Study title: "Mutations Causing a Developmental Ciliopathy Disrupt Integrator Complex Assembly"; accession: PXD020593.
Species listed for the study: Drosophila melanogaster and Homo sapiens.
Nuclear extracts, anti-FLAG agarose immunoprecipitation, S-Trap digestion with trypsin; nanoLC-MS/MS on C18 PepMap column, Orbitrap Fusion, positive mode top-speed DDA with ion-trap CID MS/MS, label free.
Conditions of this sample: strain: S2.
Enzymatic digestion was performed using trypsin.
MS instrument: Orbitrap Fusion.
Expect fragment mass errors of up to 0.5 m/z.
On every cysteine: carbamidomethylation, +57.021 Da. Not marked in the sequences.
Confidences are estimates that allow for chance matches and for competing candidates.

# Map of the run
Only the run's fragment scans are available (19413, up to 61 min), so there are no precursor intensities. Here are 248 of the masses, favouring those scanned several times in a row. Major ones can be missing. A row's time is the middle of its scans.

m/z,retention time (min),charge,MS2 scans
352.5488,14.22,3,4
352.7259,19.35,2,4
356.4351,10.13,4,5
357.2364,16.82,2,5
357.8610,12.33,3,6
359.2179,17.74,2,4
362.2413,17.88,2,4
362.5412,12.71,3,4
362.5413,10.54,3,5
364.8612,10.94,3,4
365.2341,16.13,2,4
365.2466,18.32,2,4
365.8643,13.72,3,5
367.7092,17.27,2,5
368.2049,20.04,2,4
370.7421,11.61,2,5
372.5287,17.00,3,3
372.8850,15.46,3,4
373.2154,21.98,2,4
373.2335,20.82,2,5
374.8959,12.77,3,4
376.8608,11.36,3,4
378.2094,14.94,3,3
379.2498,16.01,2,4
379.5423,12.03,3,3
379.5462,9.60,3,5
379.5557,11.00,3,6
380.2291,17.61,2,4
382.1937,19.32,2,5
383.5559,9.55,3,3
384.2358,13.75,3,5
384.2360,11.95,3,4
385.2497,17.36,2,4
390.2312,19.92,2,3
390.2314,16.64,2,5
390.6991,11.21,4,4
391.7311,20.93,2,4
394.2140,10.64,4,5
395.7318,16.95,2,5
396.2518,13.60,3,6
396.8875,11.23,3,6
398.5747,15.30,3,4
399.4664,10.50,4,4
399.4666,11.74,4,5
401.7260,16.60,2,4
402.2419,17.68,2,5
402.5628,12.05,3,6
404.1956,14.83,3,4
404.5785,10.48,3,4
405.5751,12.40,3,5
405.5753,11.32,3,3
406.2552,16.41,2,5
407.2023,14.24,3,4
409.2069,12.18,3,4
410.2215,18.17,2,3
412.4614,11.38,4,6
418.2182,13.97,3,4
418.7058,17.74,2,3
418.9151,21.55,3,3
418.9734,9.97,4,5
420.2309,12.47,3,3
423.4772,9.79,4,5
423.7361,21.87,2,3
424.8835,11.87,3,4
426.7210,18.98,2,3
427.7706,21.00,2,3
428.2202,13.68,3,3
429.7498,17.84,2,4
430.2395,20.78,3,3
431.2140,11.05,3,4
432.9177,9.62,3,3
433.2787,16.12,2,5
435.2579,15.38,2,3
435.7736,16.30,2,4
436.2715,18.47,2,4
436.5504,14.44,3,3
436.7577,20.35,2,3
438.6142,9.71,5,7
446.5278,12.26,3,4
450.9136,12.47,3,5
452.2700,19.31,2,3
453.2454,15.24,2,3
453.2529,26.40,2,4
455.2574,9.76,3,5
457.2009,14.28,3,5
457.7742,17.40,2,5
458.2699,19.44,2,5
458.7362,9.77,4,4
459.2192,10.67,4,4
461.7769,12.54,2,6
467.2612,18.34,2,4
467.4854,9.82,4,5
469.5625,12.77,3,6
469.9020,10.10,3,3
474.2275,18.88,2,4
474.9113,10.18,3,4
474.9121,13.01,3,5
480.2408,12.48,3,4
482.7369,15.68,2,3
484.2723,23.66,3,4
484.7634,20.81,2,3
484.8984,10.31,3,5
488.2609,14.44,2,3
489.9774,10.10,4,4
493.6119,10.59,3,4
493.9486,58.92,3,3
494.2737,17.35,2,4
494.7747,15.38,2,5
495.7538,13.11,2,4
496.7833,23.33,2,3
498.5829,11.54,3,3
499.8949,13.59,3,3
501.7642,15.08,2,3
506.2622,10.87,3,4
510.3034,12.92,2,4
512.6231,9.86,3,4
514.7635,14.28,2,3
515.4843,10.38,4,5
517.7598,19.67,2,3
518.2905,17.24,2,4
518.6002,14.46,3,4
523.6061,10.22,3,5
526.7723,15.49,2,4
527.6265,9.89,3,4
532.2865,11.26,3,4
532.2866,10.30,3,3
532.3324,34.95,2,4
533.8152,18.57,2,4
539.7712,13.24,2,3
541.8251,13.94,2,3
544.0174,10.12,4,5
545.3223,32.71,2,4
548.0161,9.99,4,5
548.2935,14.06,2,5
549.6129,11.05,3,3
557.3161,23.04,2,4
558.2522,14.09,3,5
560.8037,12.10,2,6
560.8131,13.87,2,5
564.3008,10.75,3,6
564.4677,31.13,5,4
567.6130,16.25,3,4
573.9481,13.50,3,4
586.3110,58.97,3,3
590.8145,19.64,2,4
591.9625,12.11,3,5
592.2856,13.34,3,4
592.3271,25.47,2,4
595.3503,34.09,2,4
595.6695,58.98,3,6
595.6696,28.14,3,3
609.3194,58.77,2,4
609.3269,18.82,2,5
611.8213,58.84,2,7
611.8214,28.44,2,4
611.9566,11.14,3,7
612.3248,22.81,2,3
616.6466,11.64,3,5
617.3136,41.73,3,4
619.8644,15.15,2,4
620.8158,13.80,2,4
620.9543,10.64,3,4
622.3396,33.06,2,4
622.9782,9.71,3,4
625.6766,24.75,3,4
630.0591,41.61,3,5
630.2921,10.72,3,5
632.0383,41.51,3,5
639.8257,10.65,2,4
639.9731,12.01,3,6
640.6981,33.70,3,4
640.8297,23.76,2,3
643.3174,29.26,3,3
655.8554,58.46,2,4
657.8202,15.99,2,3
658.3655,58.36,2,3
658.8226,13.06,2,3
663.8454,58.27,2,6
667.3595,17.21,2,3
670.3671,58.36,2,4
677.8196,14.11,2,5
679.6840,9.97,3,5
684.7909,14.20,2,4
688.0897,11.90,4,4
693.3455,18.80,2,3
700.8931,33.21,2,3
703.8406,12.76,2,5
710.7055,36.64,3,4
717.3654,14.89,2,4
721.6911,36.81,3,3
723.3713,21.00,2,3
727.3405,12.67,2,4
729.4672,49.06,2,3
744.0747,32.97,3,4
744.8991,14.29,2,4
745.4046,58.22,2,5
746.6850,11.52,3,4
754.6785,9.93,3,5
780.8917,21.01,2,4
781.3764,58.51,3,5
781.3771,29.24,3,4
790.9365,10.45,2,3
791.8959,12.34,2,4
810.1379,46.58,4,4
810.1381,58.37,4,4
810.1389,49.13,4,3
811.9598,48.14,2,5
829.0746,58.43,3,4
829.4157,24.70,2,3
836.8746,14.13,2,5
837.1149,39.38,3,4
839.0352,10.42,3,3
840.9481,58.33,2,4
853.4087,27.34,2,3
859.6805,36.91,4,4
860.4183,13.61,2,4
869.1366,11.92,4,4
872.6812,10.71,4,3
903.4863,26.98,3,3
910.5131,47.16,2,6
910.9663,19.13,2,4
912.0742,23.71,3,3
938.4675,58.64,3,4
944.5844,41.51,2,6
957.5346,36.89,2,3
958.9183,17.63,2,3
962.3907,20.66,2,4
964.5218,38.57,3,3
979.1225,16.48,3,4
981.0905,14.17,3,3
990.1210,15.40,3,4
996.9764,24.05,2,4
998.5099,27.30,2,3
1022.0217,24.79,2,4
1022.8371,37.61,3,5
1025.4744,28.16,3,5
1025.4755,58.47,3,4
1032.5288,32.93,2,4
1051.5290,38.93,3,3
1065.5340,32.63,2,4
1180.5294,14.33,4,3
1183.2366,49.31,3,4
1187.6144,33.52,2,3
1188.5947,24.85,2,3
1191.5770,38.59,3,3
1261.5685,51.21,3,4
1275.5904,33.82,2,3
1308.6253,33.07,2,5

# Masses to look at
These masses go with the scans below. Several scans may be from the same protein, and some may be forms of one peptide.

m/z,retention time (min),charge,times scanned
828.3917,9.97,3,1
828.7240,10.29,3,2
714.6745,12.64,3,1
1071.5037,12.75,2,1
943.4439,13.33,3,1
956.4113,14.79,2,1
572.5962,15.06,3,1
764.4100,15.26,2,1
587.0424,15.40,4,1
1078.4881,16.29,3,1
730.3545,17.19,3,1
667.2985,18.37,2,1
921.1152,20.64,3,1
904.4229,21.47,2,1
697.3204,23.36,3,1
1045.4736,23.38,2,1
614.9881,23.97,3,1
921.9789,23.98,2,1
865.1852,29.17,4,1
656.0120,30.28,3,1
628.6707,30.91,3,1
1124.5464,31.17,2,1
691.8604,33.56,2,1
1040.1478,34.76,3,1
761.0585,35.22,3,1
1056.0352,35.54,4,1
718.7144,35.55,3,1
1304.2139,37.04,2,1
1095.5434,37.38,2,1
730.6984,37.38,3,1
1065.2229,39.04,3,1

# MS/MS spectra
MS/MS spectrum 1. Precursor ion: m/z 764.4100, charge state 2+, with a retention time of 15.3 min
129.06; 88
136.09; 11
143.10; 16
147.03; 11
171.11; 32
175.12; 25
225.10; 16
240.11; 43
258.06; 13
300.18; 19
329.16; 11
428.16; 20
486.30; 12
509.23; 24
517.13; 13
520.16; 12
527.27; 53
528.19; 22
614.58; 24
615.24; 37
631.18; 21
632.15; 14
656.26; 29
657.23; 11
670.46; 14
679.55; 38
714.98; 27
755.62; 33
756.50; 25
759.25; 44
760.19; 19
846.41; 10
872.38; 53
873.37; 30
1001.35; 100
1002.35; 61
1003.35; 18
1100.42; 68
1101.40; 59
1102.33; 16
Rank 1: VAEKVELQNLNDR
Confidence: high
What each peak is: a2 (143.10) | b2 (171.11) | y1 (175.12) | b3 (300.18) | b4 (428.16) | b5-H2O (509.23) | y4 (517.13) | b5 (527.27) | b5 13C (528.19) | y10(2+) (615.24) | y5 (631.18) | b6 (656.26) | b6 13C (657.23) | y11-H2O(2+) (670.46) | y11(2+) (679.55) | y12(2+) (714.98) | p-H2O(2+) (755.62) | y6 (759.25) | y6 13C (760.19) | y7 (872.38) | y7 13C (873.37) | y8 (1001.35) | y8 13C (1002.35) | y9 (1100.42) | y9 13C (1101.40)

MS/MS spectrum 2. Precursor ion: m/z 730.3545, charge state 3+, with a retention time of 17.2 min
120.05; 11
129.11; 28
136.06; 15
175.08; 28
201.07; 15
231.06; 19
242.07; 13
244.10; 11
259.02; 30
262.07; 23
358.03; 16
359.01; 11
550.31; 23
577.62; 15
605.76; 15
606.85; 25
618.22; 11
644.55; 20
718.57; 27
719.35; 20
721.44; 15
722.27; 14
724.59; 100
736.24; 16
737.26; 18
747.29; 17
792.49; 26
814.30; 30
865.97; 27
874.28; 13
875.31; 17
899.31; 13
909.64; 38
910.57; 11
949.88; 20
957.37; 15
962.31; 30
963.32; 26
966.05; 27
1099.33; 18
Rank 1: EELSFKDQIHSQEINESR
Confidence: high
What each peak is: F immonium (120.05) | y1 (175.08) | a2 (231.06) | y2-H2O (244.10) | b2 (259.02) | y2 (262.07) | y9(2+) (550.31) | y14(3+) (577.62) | b10-NH3(2+) or b10-H2O(2+) (605.76) | y10(2+) or y15(3+) (606.85) | y5 (618.22) | y16(3+) (644.55) | p-H2O(3+) (724.59) | y6 (747.29) | y13(2+) (792.49) | y14(2+) (865.97) | y7 (875.31) | y15(2+) (909.64) | y8 (962.31) | y16(2+) (966.05) | y9 (1099.33)

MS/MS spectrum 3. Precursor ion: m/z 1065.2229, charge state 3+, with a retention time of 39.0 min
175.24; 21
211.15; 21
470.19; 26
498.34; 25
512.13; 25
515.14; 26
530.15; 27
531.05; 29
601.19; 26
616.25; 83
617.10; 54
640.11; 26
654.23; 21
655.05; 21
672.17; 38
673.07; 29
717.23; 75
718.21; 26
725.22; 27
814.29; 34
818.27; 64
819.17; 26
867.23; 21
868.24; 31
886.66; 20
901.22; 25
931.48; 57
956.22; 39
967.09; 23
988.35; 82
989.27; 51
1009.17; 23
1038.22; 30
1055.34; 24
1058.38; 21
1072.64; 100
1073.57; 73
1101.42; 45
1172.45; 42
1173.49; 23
Rank 1: SSAAAAAAAAAAAVAAAGGNVNAAAVALGLTTPTGGER
Confidence: fairly high
What each peak is: b7-H2O (512.13) | b7 (530.15) | b8 (601.19) | y6 (616.25) | b9-H2O (654.23) | b9 (672.17) | y7 (717.23) | y7 13C (718.21) | b10-H2O (725.22) | b11 (814.29) | y8 (818.27) | y8 13C (819.17) | b12-H2O (867.23) | y9 (931.48) | b13 (956.22) | y10 (988.35) | y10 13C (989.27) | b14 (1055.34) | y11 (1101.42) | y12 (1172.45) | y12 13C (1173.49)

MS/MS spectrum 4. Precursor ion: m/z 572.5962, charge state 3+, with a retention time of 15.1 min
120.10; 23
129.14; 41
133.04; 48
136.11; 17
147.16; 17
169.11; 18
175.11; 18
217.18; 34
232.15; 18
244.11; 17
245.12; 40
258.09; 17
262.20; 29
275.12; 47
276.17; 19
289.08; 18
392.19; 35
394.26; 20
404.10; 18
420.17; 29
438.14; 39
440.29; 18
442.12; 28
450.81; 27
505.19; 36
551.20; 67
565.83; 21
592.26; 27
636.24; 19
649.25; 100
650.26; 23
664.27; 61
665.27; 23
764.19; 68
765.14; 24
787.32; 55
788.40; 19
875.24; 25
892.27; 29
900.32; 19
Rank 1: HHYLLCQDGSLCGR
Confidence: high
What each peak is: Y immonium (136.11) | y1 (175.11) | y2 (232.15) | b2 (275.12) | y3 (392.19) | b3-H2O (420.17) | b3 (438.14) | y4 (505.19) | b4 (551.20) | y5 (592.26) | y6 (649.25) | y6 13C (650.26) | b5 (664.27) | b5 13C (665.27) | y7 (764.19) | y7 13C (765.14) | y8 (892.27)

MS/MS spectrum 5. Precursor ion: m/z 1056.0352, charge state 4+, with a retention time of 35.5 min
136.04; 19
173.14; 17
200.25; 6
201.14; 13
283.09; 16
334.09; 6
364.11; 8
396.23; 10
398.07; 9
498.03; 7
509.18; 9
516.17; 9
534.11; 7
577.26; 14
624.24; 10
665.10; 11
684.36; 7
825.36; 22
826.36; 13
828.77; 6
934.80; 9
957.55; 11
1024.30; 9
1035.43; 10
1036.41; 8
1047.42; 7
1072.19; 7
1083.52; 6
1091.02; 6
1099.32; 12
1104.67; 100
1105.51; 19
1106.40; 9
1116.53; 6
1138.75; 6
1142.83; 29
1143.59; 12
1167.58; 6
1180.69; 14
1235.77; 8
Rank 1: SIYSTMIDPGQIIFGQGSDALLHSSTTHDLPLPPNALGEK
Confidence: fairly high
What each peak is: Y immonium (136.04) | a2 (173.14) | b2 (201.14) | b3 (364.11) | b5-H2O (534.11) | b6-H2O (665.10) | y8 (825.36) | y8 13C (826.36) | y27(3+) (934.80) | y18(2+) (957.55) | y10 (1035.43) | y10 13C (1036.41) | b10-H2O (1047.42) | y31(3+) (1072.19) | y32(3+) (1104.67) | y33(3+) (1142.83)

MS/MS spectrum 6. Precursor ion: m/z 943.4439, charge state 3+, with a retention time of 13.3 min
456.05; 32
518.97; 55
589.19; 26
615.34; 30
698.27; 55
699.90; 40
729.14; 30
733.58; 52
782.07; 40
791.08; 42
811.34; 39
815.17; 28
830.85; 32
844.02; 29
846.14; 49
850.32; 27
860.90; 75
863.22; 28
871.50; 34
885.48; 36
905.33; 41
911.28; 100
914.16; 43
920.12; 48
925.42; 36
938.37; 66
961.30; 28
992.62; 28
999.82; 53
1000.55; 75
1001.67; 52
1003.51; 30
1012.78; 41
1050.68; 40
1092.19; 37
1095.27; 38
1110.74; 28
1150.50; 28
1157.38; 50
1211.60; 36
Rank 1: RSVTAVDGNEQLYHQQGDPQQSNEK
Confidence: fairly high
What each peak is: y12(2+) (698.27) | b7 (729.14) | y6 (733.58) | b15(2+) (850.32) | b16(2+) (914.16) | b18(2+) (999.82) | y18(2+) (1050.68) | y20(2+) or b11 (1157.38)

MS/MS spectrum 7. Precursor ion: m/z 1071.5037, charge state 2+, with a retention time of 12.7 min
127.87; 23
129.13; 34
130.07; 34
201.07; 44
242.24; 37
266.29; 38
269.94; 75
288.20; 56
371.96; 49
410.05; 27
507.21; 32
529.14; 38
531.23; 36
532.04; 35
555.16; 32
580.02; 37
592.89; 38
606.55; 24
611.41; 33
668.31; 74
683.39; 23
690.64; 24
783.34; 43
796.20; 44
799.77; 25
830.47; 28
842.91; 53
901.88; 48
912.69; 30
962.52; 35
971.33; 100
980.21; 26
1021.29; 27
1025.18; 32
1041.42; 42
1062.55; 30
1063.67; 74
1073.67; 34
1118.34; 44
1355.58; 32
Rank 1: SISLKEEDTDVEQHQNNR
Confidence: fairly high
What each peak is: b2 (201.07) | b3 (288.20) | b5 (529.14) | y4 (531.23) | y5 (668.31) | y6 (796.20) | y16(2+) (971.33) | p-H2O(2+) (1062.55) | b10 (1118.34) | y11 (1355.58)

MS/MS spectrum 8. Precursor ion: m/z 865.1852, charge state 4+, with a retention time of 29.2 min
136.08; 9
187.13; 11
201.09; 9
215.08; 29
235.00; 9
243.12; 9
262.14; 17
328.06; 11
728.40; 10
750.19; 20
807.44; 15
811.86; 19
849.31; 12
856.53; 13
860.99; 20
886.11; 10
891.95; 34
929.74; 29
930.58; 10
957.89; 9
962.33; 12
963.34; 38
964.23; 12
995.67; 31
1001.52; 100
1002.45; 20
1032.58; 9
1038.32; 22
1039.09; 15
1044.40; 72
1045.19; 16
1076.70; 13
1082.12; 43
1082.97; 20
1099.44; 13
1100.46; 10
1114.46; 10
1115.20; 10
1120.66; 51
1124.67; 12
Against scan 2, this peptide measures about 1268.67 Da heavier. Recurring here: that scan's y2, y8 and y9.
Rank 1: VDLENTIQSLREELSFKDQIHSQEINESR
Confidence: fairly high
What each peak is: a2 (187.13) | b2 (215.08) | y2 (262.14) | b3 (328.06) | y12(2+) (728.40) | b14-H2O(2+) (811.86) | y21(3+) (849.31) | p-H2O(4+) (860.99) | y22(3+) (891.95) | y23(3+) or b16-NH3(2+) (929.74) | y8 (962.33) | y24(3+) (963.34) | y25(3+) (1001.52) | y26(3+) (1044.40) | y27(3+) (1082.12) | y9 (1099.44) | y9 13C (1100.46) | y28(3+) (1120.66)

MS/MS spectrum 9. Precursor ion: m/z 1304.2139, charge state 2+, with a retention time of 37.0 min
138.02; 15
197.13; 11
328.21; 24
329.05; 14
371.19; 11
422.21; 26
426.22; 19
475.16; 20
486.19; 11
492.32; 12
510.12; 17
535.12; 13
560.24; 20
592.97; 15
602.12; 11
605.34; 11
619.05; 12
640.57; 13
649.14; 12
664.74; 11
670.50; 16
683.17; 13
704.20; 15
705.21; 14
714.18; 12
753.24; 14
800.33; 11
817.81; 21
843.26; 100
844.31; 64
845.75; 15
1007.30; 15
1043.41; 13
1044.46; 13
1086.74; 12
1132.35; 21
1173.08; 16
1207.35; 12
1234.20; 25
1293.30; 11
Rank 1: TIIVTIVHDMQVVDSLPPNLFQK
Confidence: fairly high
What each peak is: b2-H2O (197.13) | b3 (328.21) | y3 (422.21) | b5-H2O (510.12) | y4 (535.12) | y5 (649.14) | y7 (843.26) | y7 13C (844.31) | y9 (1043.41)

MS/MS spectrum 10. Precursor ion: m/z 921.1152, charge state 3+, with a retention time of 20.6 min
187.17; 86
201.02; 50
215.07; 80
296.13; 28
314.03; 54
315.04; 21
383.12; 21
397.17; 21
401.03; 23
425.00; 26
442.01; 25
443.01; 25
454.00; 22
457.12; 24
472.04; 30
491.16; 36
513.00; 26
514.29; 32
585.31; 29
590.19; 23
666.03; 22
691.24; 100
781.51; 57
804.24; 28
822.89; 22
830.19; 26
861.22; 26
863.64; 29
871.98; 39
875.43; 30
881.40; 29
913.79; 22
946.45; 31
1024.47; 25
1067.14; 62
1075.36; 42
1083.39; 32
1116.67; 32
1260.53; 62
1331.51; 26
Rank 1: TLESVVTTNSASGSACLSNTPTADHIK
Confidence: fairly high
What each peak is: a2 (187.17) | b2 (215.07) | y3 (397.17) | y8(2+) (442.01) | y7 (781.51) | y16(2+) (830.19) | y21(2+) (1067.14) | y10 (1083.39) | y22(2+) (1116.67)

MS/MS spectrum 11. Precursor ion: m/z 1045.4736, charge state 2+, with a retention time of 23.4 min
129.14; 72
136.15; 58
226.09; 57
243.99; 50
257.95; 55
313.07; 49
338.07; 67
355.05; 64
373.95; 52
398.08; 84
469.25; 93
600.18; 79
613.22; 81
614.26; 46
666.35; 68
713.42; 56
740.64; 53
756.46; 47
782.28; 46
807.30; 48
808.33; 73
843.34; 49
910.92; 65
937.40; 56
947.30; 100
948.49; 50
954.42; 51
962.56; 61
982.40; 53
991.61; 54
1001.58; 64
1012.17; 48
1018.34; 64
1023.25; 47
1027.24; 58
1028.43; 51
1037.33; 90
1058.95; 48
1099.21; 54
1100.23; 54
Rank 1: LSQSLAGGEFYEAHMMYR
Confidence: fairly high
What each peak is: Y immonium (136.15) | y2 (338.07) | b4-H2O (398.08) | y3 (469.25) | y4 or b6 (600.18) | y6 (808.33) | b9 (843.34) | y7 (937.40) | y8 (1100.23)

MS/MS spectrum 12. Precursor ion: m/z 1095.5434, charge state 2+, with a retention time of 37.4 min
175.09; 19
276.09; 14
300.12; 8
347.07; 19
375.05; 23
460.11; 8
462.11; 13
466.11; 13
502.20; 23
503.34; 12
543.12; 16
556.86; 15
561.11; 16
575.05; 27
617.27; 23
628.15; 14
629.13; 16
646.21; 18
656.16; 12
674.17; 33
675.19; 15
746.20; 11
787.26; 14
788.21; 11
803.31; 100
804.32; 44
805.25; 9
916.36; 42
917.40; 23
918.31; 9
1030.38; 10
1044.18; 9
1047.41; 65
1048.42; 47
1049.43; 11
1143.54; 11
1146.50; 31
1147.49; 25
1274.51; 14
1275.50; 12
Rank 1: LGECDVIEQVMIGEDTLLR
Confidence: high
What each peak is: y1 (175.09) | b3 (300.12) | b4 (460.11) | y4 (502.20) | b5 (575.05) | y5 (617.27) | a6 (646.21) | b6-H2O (656.16) | b6 (674.17) | b6 13C (675.19) | y6 (746.20) | b7 (787.26) | y7 (803.31) | y7 13C (804.32) | y8 (916.36) | y8 13C (917.40) | y9 (1047.41) | y9 13C (1048.42) | b10 (1143.54) | y10 (1146.50) | y10 13C (1147.49) | b11 or y11 (1274.51)

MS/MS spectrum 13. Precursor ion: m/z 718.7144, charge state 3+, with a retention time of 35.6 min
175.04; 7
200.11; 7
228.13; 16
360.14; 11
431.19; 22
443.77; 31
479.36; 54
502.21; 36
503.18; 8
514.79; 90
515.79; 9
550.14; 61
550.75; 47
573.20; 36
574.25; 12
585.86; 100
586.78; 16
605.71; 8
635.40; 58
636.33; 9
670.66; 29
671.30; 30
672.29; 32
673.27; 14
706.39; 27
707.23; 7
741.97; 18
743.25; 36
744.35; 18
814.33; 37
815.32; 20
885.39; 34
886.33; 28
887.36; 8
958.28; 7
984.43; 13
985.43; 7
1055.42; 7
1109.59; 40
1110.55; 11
Rank 1: SPSVGSASAAAAAAAVAAAVAAAANR
Confidence: high
What each peak is: y1 (175.04) | y3 (360.14) | y4 (431.19) | b12(2+) (479.36) | y5 (502.21) | y5 13C (503.18) | b13(2+) (514.79) | b14(2+) (550.14) | y6 (573.20) | y6 13C (574.25) | b15(2+) (585.86) | b16(2+) (635.40) | b17(2+) (671.30) | y7 (672.29) | b18(2+) or y17(2+) (706.39) | b19(2+) (741.97) | y8 (743.25) | y9 (814.33) | y10 (885.39) | y11 (984.43) | y12 (1055.42)

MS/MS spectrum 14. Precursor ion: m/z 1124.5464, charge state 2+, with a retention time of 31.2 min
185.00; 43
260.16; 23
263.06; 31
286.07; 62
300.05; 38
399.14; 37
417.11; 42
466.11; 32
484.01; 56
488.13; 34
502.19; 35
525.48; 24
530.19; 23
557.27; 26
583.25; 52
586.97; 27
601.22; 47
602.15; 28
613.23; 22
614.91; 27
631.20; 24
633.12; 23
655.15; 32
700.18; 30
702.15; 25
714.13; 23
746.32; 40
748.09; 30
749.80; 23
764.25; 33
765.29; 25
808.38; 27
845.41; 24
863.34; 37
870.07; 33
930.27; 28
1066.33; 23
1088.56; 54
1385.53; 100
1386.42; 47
Rank 1: ALTTDVYVPAEFAACEYSLK
Confidence: fairly high
What each peak is: b2 (185.00) | y2 (260.16) | b3 (286.07) | b5 (502.19) | b6-H2O (583.25) | b6 (601.22) | b7-H2O (746.32) | b7 (764.25) | b8-H2O (845.41) | b8 (863.34) | y9 (1088.56) | y12 (1385.53) | y12 13C (1386.42)

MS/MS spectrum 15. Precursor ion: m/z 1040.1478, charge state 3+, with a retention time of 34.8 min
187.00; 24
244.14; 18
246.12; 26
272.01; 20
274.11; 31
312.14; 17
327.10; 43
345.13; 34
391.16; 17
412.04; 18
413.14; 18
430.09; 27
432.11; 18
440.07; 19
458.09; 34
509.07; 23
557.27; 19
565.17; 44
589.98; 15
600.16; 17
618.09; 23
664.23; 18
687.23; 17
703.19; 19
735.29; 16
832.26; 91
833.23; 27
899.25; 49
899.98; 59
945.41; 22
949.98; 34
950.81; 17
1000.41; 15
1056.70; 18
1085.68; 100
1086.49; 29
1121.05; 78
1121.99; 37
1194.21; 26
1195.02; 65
Rank 1: GETGICIFAGDVTPVDIMCHLPAVCEEK
Confidence: high
What each peak is: b2 (187.00) | b4-H2O (327.10) | b4 (345.13) | a5 (430.09) | b5-H2O (440.07) | b5 (458.09) | y4 (565.17) | b6-H2O or y15(3+) (600.16) | b6 (618.09) | y5 (664.23) | y11(2+) (687.23) | a7 (703.19) | y6 (735.29) | y7 (832.26) | y7 13C (833.23) | y15(2+) (899.25) | y8 (945.41) | y16(2+) (949.98) | y19(2+) (1085.68) | y20(2+) (1121.05) | y21(2+) (1195.02)

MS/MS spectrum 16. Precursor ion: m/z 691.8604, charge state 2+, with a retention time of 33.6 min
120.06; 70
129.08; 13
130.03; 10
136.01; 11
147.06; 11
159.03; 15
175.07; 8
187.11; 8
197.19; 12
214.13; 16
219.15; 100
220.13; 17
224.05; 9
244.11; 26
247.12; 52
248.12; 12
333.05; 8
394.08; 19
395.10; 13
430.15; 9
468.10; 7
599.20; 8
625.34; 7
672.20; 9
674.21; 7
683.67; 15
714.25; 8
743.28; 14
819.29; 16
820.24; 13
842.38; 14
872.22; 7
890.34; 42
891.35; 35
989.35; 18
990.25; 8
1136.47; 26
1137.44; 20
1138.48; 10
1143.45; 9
Rank 1: FVFVAFNYFTK
Confidence: high
What each peak is: y1-H2O (129.08) | Y immonium (136.01) | y1 (147.06) | a2 (219.15) | b2 (247.12) | b3 (394.08) | y3 (395.10) | y5 (672.20) | y6 (819.29) | y7-H2O (872.22) | y7 (890.34) | y8 (989.35) | y8 13C (990.25) | y9 (1136.47) | y9 13C (1137.44)

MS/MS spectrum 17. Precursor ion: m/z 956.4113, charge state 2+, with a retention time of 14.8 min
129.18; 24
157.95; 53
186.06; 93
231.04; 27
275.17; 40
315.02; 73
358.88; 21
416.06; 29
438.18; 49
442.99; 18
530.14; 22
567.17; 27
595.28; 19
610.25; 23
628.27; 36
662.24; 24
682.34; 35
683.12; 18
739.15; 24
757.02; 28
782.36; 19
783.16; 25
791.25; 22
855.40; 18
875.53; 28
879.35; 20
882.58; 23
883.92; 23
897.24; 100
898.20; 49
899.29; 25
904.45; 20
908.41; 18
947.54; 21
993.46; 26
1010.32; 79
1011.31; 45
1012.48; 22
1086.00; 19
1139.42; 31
Rank 1: NAETNDEQINTDEYGAK
Confidence: high
What each peak is: a2 (157.95) | b2 (186.06) | y3 (275.17) | b3 (315.02) | b4 (416.06) | y4 (438.18) | b5 (530.14) | y5 (567.17) | b6-NH3 (628.27) | y6 (682.34) | b7-NH3 (757.02) | y7 (783.16) | y8-H2O (879.35) | y8 (897.24) | y8 13C (898.20) | p-H2O(2+) (947.54) | y9 (1010.32) | y9 13C (1011.31)

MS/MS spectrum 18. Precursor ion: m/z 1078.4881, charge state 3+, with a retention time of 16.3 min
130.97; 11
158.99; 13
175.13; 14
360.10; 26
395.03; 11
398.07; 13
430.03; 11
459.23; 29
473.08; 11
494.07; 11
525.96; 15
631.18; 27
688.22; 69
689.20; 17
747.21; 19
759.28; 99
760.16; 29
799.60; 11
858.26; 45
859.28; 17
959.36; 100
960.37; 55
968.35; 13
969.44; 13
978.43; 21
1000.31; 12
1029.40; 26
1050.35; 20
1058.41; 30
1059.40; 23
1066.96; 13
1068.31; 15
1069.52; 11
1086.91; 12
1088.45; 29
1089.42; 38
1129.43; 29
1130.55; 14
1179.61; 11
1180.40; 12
Rank 1: SASSTGANAGAGEDGKADAQN[Deamidated]GGEAVTVAGGDVGGAR
Confidence: low
What each peak is: a2 (130.97) | b2 (158.99) | y1 (175.13) | y4 (360.10) | y5 (459.23) | b6-H2O (473.08) | y7 (631.18) | y8 (688.22) | y8 13C (689.20) | b9 (747.21) | y9 (759.28) | y9 13C (760.16) | y10 (858.26) | y10 13C (859.28) | y11 (959.36) | y11 13C (960.37) | y23(2+) (1029.40) | y12 (1058.41) | y12 13C (1059.40) | y24(2+) (1086.91) | b25(2+) (1088.45) | y13 (1129.43) | y13 13C (1130.55) | y26(2+) (1180.40)

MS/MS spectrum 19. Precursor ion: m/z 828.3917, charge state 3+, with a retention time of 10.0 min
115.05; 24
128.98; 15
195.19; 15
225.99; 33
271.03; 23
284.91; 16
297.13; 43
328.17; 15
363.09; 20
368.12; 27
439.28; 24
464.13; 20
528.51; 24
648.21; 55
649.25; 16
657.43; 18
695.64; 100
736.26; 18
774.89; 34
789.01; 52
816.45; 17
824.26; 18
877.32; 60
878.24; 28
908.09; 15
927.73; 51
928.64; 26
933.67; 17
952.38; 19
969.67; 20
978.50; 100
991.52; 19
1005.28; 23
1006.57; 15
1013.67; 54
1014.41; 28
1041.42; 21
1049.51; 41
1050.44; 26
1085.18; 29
Rank 1: AAATAAATTDAASGNSNSSSKPSTSTR
Confidence: fairly high
What each peak is: a2 (115.05) | b4-H2O (297.13) | y3 (363.09) | b5-H2O (368.12) | b6-H2O (439.28) | y4 (464.13) | y6 (648.21) | y6 13C (649.25) | y18(2+) (877.32) | y19(2+) (927.73) | y20(2+) (978.50) | y21(2+) (1013.67) | y22(2+) (1049.51) | y23(2+) (1085.18)

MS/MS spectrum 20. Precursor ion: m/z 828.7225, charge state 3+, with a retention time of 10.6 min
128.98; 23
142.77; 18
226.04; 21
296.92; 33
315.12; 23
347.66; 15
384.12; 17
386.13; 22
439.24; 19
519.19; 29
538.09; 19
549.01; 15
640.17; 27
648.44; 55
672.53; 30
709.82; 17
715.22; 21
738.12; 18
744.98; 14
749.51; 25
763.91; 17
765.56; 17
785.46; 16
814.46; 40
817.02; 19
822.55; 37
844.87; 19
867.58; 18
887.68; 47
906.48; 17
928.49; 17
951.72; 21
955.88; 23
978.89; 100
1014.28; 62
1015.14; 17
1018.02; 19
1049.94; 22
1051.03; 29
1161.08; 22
Against scan 19, this peptide measures about 0.99 Da heavier. Recurring here: that scan's y6, y20(2+) and y22(2+).
Rank 1: AAATAAATTDAASGNSN[Deamidated]SSSKPSTSTR
Confidence: low
Runners-up: AAATAAATTDAASGN[Deamidated]SNSSSKPSTSTR, very low
What each peak is (best match): b4 (315.12) | b5 (386.13) | b6-H2O (439.24) | y10(2+) (519.19) | b13(2+) (538.09) | y6 (648.44) | b17-H2O(2+) (715.22) | y15(2+) (749.51) | p-H2O(3+) (822.55) | y19(2+) (928.49) | y20(2+) (978.89) | y21(2+) (1014.28) | y22(2+) (1049.94)

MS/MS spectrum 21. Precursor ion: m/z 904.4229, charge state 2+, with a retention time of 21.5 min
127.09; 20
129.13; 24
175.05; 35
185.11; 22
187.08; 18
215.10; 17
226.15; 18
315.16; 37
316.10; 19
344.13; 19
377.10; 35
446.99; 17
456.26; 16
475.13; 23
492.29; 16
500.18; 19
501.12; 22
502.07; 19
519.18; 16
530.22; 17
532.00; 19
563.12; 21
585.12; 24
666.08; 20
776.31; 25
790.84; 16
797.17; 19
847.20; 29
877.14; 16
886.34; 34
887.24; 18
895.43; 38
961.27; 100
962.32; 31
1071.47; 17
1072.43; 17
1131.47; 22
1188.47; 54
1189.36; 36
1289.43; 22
Rank 1: GPSNYTGGLGGAGGVADAMR
Confidence: high
What each peak is: a2 (127.09) | y1 (175.05) | y3 (377.10) | y4-NH3 (475.13) | y4 (492.29) | b5-H2O (501.12) | b5 (519.18) | y5 (563.12) | y8 (776.31) | y9 or b9 (847.20) | p-H2O(2+) (895.43) | y11 or b11 (961.27) | b13-H2O (1071.47) | y13 (1131.47) | y14 (1188.47) | y14 13C (1189.36) | y15 (1289.43)

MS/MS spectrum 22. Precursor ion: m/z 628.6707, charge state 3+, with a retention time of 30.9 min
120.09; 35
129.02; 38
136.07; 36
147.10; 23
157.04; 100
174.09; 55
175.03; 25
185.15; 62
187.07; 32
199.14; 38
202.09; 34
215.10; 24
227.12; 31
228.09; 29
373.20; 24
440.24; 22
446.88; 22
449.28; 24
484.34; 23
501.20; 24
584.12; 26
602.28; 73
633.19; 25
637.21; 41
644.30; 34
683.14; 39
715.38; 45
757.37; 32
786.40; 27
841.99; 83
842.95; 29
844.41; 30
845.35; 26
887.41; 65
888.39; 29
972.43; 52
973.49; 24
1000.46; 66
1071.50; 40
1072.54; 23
Rank 1: NSPSFDHVLTAITQVVR
Confidence: high
What each peak is: F immonium (120.09) | y1-H2O (157.04) | a2 (174.09) | y3(2+) (187.07) | b2 (202.09) | y3 (373.20) | y4-NH3 (484.34) | y4 (501.20) | y5 (602.28) | b12-H2O(2+) or b12-NH3(2+) (633.19) | y6 (715.38) | y7 (786.40) | y15(2+) (841.99) | y8 (887.41) | y8 13C (888.39) | y9 (1000.46)

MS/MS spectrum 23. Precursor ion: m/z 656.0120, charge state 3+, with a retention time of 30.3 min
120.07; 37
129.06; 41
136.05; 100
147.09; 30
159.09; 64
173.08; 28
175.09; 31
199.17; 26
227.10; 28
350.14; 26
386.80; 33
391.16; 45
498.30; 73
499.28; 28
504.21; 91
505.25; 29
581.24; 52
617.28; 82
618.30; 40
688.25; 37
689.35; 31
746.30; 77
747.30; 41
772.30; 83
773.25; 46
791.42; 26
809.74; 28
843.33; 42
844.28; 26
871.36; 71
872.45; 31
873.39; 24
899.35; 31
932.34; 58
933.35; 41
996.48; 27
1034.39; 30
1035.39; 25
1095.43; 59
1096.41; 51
Rank 1: RLSFPNGVYWELLSER
Confidence: high
What each peak is: F immonium (120.07) | a1 (129.06) | Y immonium (136.05) | W immonium (159.09) | y1 (175.09) | b7(2+) (386.80) | y3 (391.16) | y4 or b4 (504.21) | y5 (617.28) | y5 13C (618.30) | y6 (746.30) | y6 13C (747.30) | b7 (772.30) | b7 13C (773.25) | b8 (871.36) | b8 13C (872.45) | y7 (932.34) | y7 13C (933.35) | b9 (1034.39) | b9 13C (1035.39) | y8 (1095.43) | y8 13C (1096.41)

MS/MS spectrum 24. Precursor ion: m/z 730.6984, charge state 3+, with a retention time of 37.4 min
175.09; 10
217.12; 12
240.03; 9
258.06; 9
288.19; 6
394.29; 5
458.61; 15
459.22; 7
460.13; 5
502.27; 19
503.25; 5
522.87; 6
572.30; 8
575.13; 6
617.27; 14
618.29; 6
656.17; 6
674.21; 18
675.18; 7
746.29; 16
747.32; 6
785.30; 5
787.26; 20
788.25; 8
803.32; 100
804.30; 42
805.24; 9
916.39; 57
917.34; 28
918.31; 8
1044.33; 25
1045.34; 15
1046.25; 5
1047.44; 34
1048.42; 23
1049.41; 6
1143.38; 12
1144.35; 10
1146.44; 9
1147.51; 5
Same neutral mass as scan 12, in a different charge state and at about the same time. The peaks in common include that scan's y1, y4, y5, y6, y7, y8, y9 and y10.
Rank 1: LGECDVIEQVMIGEDTLLR
Confidence: high
What each peak is: y1 (175.09) | y2 (288.19) | b8(2+) or y8(2+) (458.61) | b4 (460.13) | y4 (502.27) | y4 13C (503.25) | b9(2+) (522.87) | b10(2+) (572.30) | b5 (575.13) | y5 (617.27) | y5 13C (618.29) | b6-H2O (656.17) | b6 (674.21) | b6 13C (675.18) | y6 (746.29) | y6 13C (747.32) | y7-H2O (785.30) | b7 (787.26) | b7 13C (788.25) | y7 (803.32) | y7 13C (804.30) | y8 (916.39) | y8 13C (917.34) | b9 (1044.33) | b9 13C (1045.34) | y9 (1047.44) | y9 13C (1048.42) | b10 (1143.38) | b10 13C (1144.35) | y10 (1146.44) | y10 13C (1147.51)

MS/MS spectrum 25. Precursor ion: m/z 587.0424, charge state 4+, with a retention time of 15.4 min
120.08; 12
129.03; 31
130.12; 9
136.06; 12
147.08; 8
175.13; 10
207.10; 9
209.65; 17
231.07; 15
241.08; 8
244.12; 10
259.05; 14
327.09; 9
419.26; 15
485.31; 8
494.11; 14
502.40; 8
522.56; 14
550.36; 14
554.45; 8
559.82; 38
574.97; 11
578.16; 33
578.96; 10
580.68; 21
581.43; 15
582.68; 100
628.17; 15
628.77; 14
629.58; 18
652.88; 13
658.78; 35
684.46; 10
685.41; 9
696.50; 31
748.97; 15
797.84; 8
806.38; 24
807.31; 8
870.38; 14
Against scan 2, this peptide measures about 156.10 Da heavier. Shared peaks include scan 2's b2 and y1. Moved by the same mass, divided by the ion's charge: that scan's y9(2+) to 628.17 (y10(2+) here), y13(2+) to 870.38 (y14(2+) here), y16(3+) to 696.50 (y17(3+) here).
Rank 1: EELSFKDQIHSQEINESRR
Confidence: high
What each peak is: F immonium (120.08) | y1 (175.13) | y3(2+) (209.65) | a2 (231.07) | b2-H2O (241.08) | b2 (259.05) | y10(3+) (419.26) | y9(2+) (559.82) | p-H2O(4+) (582.68) | y10(2+) (628.17) | y16(3+) (658.78) | y17(3+) (696.50) | y12(2+) (748.97) | y13(2+) (806.38) | y14(2+) (870.38)

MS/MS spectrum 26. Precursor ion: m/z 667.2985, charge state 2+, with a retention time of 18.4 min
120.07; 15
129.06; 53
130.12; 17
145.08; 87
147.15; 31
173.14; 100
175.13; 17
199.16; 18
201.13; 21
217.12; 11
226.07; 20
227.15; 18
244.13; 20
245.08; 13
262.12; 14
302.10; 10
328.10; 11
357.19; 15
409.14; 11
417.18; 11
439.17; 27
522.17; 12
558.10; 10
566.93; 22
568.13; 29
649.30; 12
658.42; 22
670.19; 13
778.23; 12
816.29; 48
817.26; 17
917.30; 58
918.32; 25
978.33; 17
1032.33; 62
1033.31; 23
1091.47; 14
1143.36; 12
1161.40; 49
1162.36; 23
Rank 1: TAEDTFTEYTR
Confidence: high
What each peak is: F immonium (120.07) | a2 (145.08) | b2 (173.14) | y1 (175.13) | b3 (302.10) | y6(2+) (409.14) | b4 (417.18) | y3 (439.17) | y4 (568.13) | p-H2O(2+) (658.42) | y6 (816.29) | y6 13C (817.26) | y7 (917.30) | y7 13C (918.32) | y8 (1032.33) | y8 13C (1033.31) | y9-H2O (1143.36) | y9 (1161.40) | y9 13C (1162.36)

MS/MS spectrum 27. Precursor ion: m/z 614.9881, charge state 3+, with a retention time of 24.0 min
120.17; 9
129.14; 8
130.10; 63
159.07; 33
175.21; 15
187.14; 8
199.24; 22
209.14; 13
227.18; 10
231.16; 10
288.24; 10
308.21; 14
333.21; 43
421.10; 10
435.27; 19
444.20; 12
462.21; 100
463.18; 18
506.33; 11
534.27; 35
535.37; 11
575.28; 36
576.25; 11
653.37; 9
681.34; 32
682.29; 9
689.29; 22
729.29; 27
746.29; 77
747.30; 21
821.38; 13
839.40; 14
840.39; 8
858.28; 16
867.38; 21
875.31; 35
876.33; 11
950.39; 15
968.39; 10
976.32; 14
Rank 1: LIAHVFWTEGNIESAR
Confidence: high
What each peak is: W immonium (159.07) | y1 (175.21) | b2-H2O (209.14) | b2 (227.18) | y5(2+) (288.24) | y3 (333.21) | b4 (435.27) | y4-H2O (444.20) | y4 (462.21) | y4 13C (463.18) | a5 (506.33) | b5 (534.27) | b5 13C (535.37) | y5 (575.28) | y5 13C (576.25) | a6 (653.37) | b6 (681.34) | b6 13C (682.29) | y6 (689.29) | y7-NH3 (729.29) | y7 (746.29) | y7 13C (747.30) | a7 (839.40) | b7 (867.38) | y8 (875.31) | y8 13C (876.33) | b8 (968.39) | y9 (976.32)

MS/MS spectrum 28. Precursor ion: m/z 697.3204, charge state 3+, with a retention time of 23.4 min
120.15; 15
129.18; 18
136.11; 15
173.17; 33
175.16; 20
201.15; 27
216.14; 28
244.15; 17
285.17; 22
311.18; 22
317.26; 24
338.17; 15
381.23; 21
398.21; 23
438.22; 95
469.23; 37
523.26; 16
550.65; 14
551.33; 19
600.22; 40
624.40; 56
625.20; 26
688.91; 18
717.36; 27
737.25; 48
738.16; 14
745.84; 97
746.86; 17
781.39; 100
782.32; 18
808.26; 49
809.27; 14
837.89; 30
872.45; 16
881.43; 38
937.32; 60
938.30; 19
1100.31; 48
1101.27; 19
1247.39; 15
The same neutral mass as scan 11, at another charge and at about the same time. The peaks in common include that scan's y2, y3, y6, y7 and y8.
Rank 1: LSQSLAGGEFYEAHMMYR
Confidence: high
What each peak is: F immonium (120.15) | Y immonium (136.11) | a2 (173.17) | y1 (175.16) | b2 (201.15) | b3-H2O (311.18) | y2 (338.17) | b4-H2O (398.21) | y3 (469.23) | y8(2+) (550.65) | y4 or b6 (600.22) | y9(2+) (624.40) | y10(2+) (688.91) | y11(2+) (717.36) | y5 (737.25) | y5 13C (738.16) | y12(2+) or b14(2+) (745.84) | y13(2+) (781.39) | y6 (808.26) | y6 13C (809.27) | y14(2+) (837.89) | y15-H2O(2+) (872.45) | y15(2+) (881.43) | y7 (937.32) | y7 13C (938.30) | y8 (1100.31) | y8 13C (1101.27) | y9 (1247.39)

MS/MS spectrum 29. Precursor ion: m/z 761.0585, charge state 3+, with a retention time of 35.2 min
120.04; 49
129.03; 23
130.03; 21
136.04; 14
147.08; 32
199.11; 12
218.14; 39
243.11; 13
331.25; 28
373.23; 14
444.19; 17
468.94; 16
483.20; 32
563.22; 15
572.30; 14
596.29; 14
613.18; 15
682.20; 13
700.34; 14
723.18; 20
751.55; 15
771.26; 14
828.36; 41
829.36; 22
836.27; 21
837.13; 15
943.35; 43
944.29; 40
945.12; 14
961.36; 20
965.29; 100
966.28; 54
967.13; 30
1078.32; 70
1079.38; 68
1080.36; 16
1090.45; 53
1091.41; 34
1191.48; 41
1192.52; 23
Rank 1: RYQDCLELLFDGAQQLIAK
Confidence: high
What each peak is: F immonium (120.04) | a1 or y1-H2O (129.03) | Y immonium (136.04) | y1 (147.08) | y2 (218.14) | y3 (331.25) | y4 (444.19) | b7(2+) (483.20) | b4 (563.22) | y5 (572.30) | b9(2+) (596.29) | y6 (700.34) | b5 (723.18) | y8 (828.36) | y8 13C (829.36) | b6 (836.27) | b6 13C (837.13) | y9 (943.35) | b7 (965.29) | b7 13C (966.28) | b8 (1078.32) | y10 (1090.45) | y10 13C (1091.41) | b9 (1191.48) | b9 13C (1192.52)

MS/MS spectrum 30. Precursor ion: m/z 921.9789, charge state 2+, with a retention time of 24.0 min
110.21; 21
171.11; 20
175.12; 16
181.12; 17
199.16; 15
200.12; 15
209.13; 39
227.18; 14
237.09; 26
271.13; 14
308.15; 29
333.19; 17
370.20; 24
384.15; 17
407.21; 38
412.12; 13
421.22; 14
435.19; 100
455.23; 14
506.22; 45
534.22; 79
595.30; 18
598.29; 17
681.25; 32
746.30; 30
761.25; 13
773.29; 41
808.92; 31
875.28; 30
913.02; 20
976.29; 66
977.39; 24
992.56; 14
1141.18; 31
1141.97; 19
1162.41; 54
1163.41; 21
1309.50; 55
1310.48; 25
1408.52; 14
Same neutral mass as scan 27, at another charge and at about the same time. The peaks in common include scan 27's b4, b5, b6, y1, y3, y7, y8 and y9.
Rank 1: LIAHVFWTEGNIESAR
Confidence: high
What each peak is: y1 (175.12) | a2 (199.16) | b2-H2O (209.13) | b2 (227.18) | y3 (333.19) | a4 (407.21) | b4 (435.19) | a5 (506.22) | b5 (534.22) | b6 (681.25) | y7 (746.30) | y13(2+) (773.29) | y14(2+) (808.92) | y8 (875.28) | p-H2O(2+) (913.02) | y9 (976.29) | y9 13C (977.39) | y10 (1162.41) | y10 13C (1163.41) | y11 (1309.50) | y11 13C (1310.48) | y12 (1408.52)

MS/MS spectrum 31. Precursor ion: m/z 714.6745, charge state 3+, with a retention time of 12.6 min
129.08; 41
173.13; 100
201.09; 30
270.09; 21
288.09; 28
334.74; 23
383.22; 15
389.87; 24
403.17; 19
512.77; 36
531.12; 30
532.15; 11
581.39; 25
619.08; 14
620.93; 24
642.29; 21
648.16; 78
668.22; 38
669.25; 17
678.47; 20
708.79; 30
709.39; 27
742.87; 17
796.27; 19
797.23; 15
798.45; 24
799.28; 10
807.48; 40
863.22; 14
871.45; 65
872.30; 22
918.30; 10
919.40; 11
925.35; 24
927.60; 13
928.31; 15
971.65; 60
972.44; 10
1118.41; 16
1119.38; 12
Same neutral mass as scan 7, at another charge and at about the same time. Shared peaks include scan 7's b2, b3, b10, y4, y5, y6 and y16(2+).
Rank 1: SISLKEEDTDVEQHQNNR
Confidence: high
What each peak is: a2 (173.13) | b2 (201.09) | b3-H2O (270.09) | b3 (288.09) | y5(2+) (334.74) | b4-H2O (383.22) | y3 (403.17) | y8(2+) (512.77) | y4 (531.12) | y4 13C (532.15) | y14(3+) (581.39) | y10(2+) (620.93) | y16(3+) (648.16) | y5 (668.22) | y5 13C (669.25) | y11(2+) (678.47) | p-H2O(3+) (708.79) | y12(2+) (742.87) | y6 (796.27) | y13(2+) (807.48) | y14(2+) (871.45) | y7 (925.35) | b16(2+) (927.60) | y15(2+) (928.31) | y16(2+) (971.65) | b10 (1118.41) | b10 13C (1119.38)

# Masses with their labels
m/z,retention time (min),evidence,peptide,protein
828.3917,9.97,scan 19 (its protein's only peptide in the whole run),AAATAAATTDAASGNSNSSSKPSTSTR,shn (rests on one peptide)
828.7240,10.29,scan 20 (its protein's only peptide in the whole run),AAATAAATTDAASGNSN[Deamidated]SSSKPSTSTR (site uncertain),shn (rests on one peptide)
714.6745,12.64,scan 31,SISLKEEDTDVEQHQNNR,lost
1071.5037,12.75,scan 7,SISLKEEDTDVEQHQNNR,lost
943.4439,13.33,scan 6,RSVTAVDGNEQLYHQQGDPQQSNEK,Lam
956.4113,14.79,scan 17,NAETNDEQINTDEYGAK,hay
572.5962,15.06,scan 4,HHYLLCQDGSLCGR,CG9853
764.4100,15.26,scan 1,VAEKVELQNLNDR,Lam
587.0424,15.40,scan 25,EELSFKDQIHSQEINESRR,Lam
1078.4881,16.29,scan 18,SASSTGANAGAGEDGKADAQN[Deamidated]GGEAVTVAGGDVGGAR (uncertain),"lost, if the peptide is right"
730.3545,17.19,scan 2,EELSFKDQIHSQEINESR,Lam
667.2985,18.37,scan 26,TAEDTFTEYTR,CG9853
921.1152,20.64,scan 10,TLESVVTTNSASGSACLSNTPTADHIK,CG17528
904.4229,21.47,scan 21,GPSNYTGGLGGAGGVADAMR,fru
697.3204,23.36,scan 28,LSQSLAGGEFYEAHMMYR,CG9853
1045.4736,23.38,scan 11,LSQSLAGGEFYEAHMMYR,CG9853
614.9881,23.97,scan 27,LIAHVFWTEGNIESAR,CG9853
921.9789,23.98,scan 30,LIAHVFWTEGNIESAR,CG9853
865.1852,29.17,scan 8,VDLENTIQSLREELSFKDQIHSQEINESR,Lam
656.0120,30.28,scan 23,RLSFPNGVYWELLSER,lost
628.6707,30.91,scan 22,NSPSFDHVLTAITQVVR,CG17528
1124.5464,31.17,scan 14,ALTTDVYVPAEFAACEYSLK,mael
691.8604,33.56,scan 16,FVFVAFNYFTK,mael
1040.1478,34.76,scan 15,GETGICIFAGDVTPVDIMCHLPAVCEEK,NHP2
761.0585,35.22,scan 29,RYQDCLELLFDGAQQLIAK,CG9853
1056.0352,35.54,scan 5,SIYSTMIDPGQIIFGQGSDALLHSSTTHDLPLPPNALGEK,mael
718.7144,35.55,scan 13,SPSVGSASAAAAAAAVAAAVAAAANR,fru
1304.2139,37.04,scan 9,TIIVTIVHDMQVVDSLPPNLFQK,lost
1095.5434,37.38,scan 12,LGECDVIEQVMIGEDTLLR,CCT2
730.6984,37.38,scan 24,LGECDVIEQVMIGEDTLLR,CCT2
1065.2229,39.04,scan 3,SSAAAAAAAAAAAVAAAGGNVNAAAVALGLTTPTGGER,fru

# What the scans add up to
- Scans 1, 2, 6, 8 and 25: 5 peptides of Lamin Dm0 (Lam, P08928). These scans cover residues 52-64, 214-243 and 594-618 of its 622 residues.
- Scans 3, 13 and 21: 3 peptides of Sex determination protein fruitless (fru, Q8IN81). These scans cover residues 241-260 and 290-353 of its 955 residues.
- Scans 4, 11, 26, 27, 28, 29 and 30: 5 peptides of Golgi to ER traffic protein 4 homolog (CG9853, Q9VN19). These scans cover residues 29-46, 57-75, 151-180 and 214-224 of its 339 residues.
- Scans 5, 14 and 16: 3 peptides of Protein maelstrom (mael, Q9VNS0). These scans cover residues 110-140 and 145-184 of its 459 residues.
- Scans 7, 9, 23 and 31: 3 peptides of LD30155p (lost, Q9VN21). These scans cover residues 199-221, 241-256 and 277-294 of its 545 residues. Scan 18 may belong here too.
- Scans 10 and 22: 2 peptides of Serine/threonine-protein kinase CG17528 (CG17528, Q7PLI7). These scans cover residues 118-144 and 336-352 of its 748 residues.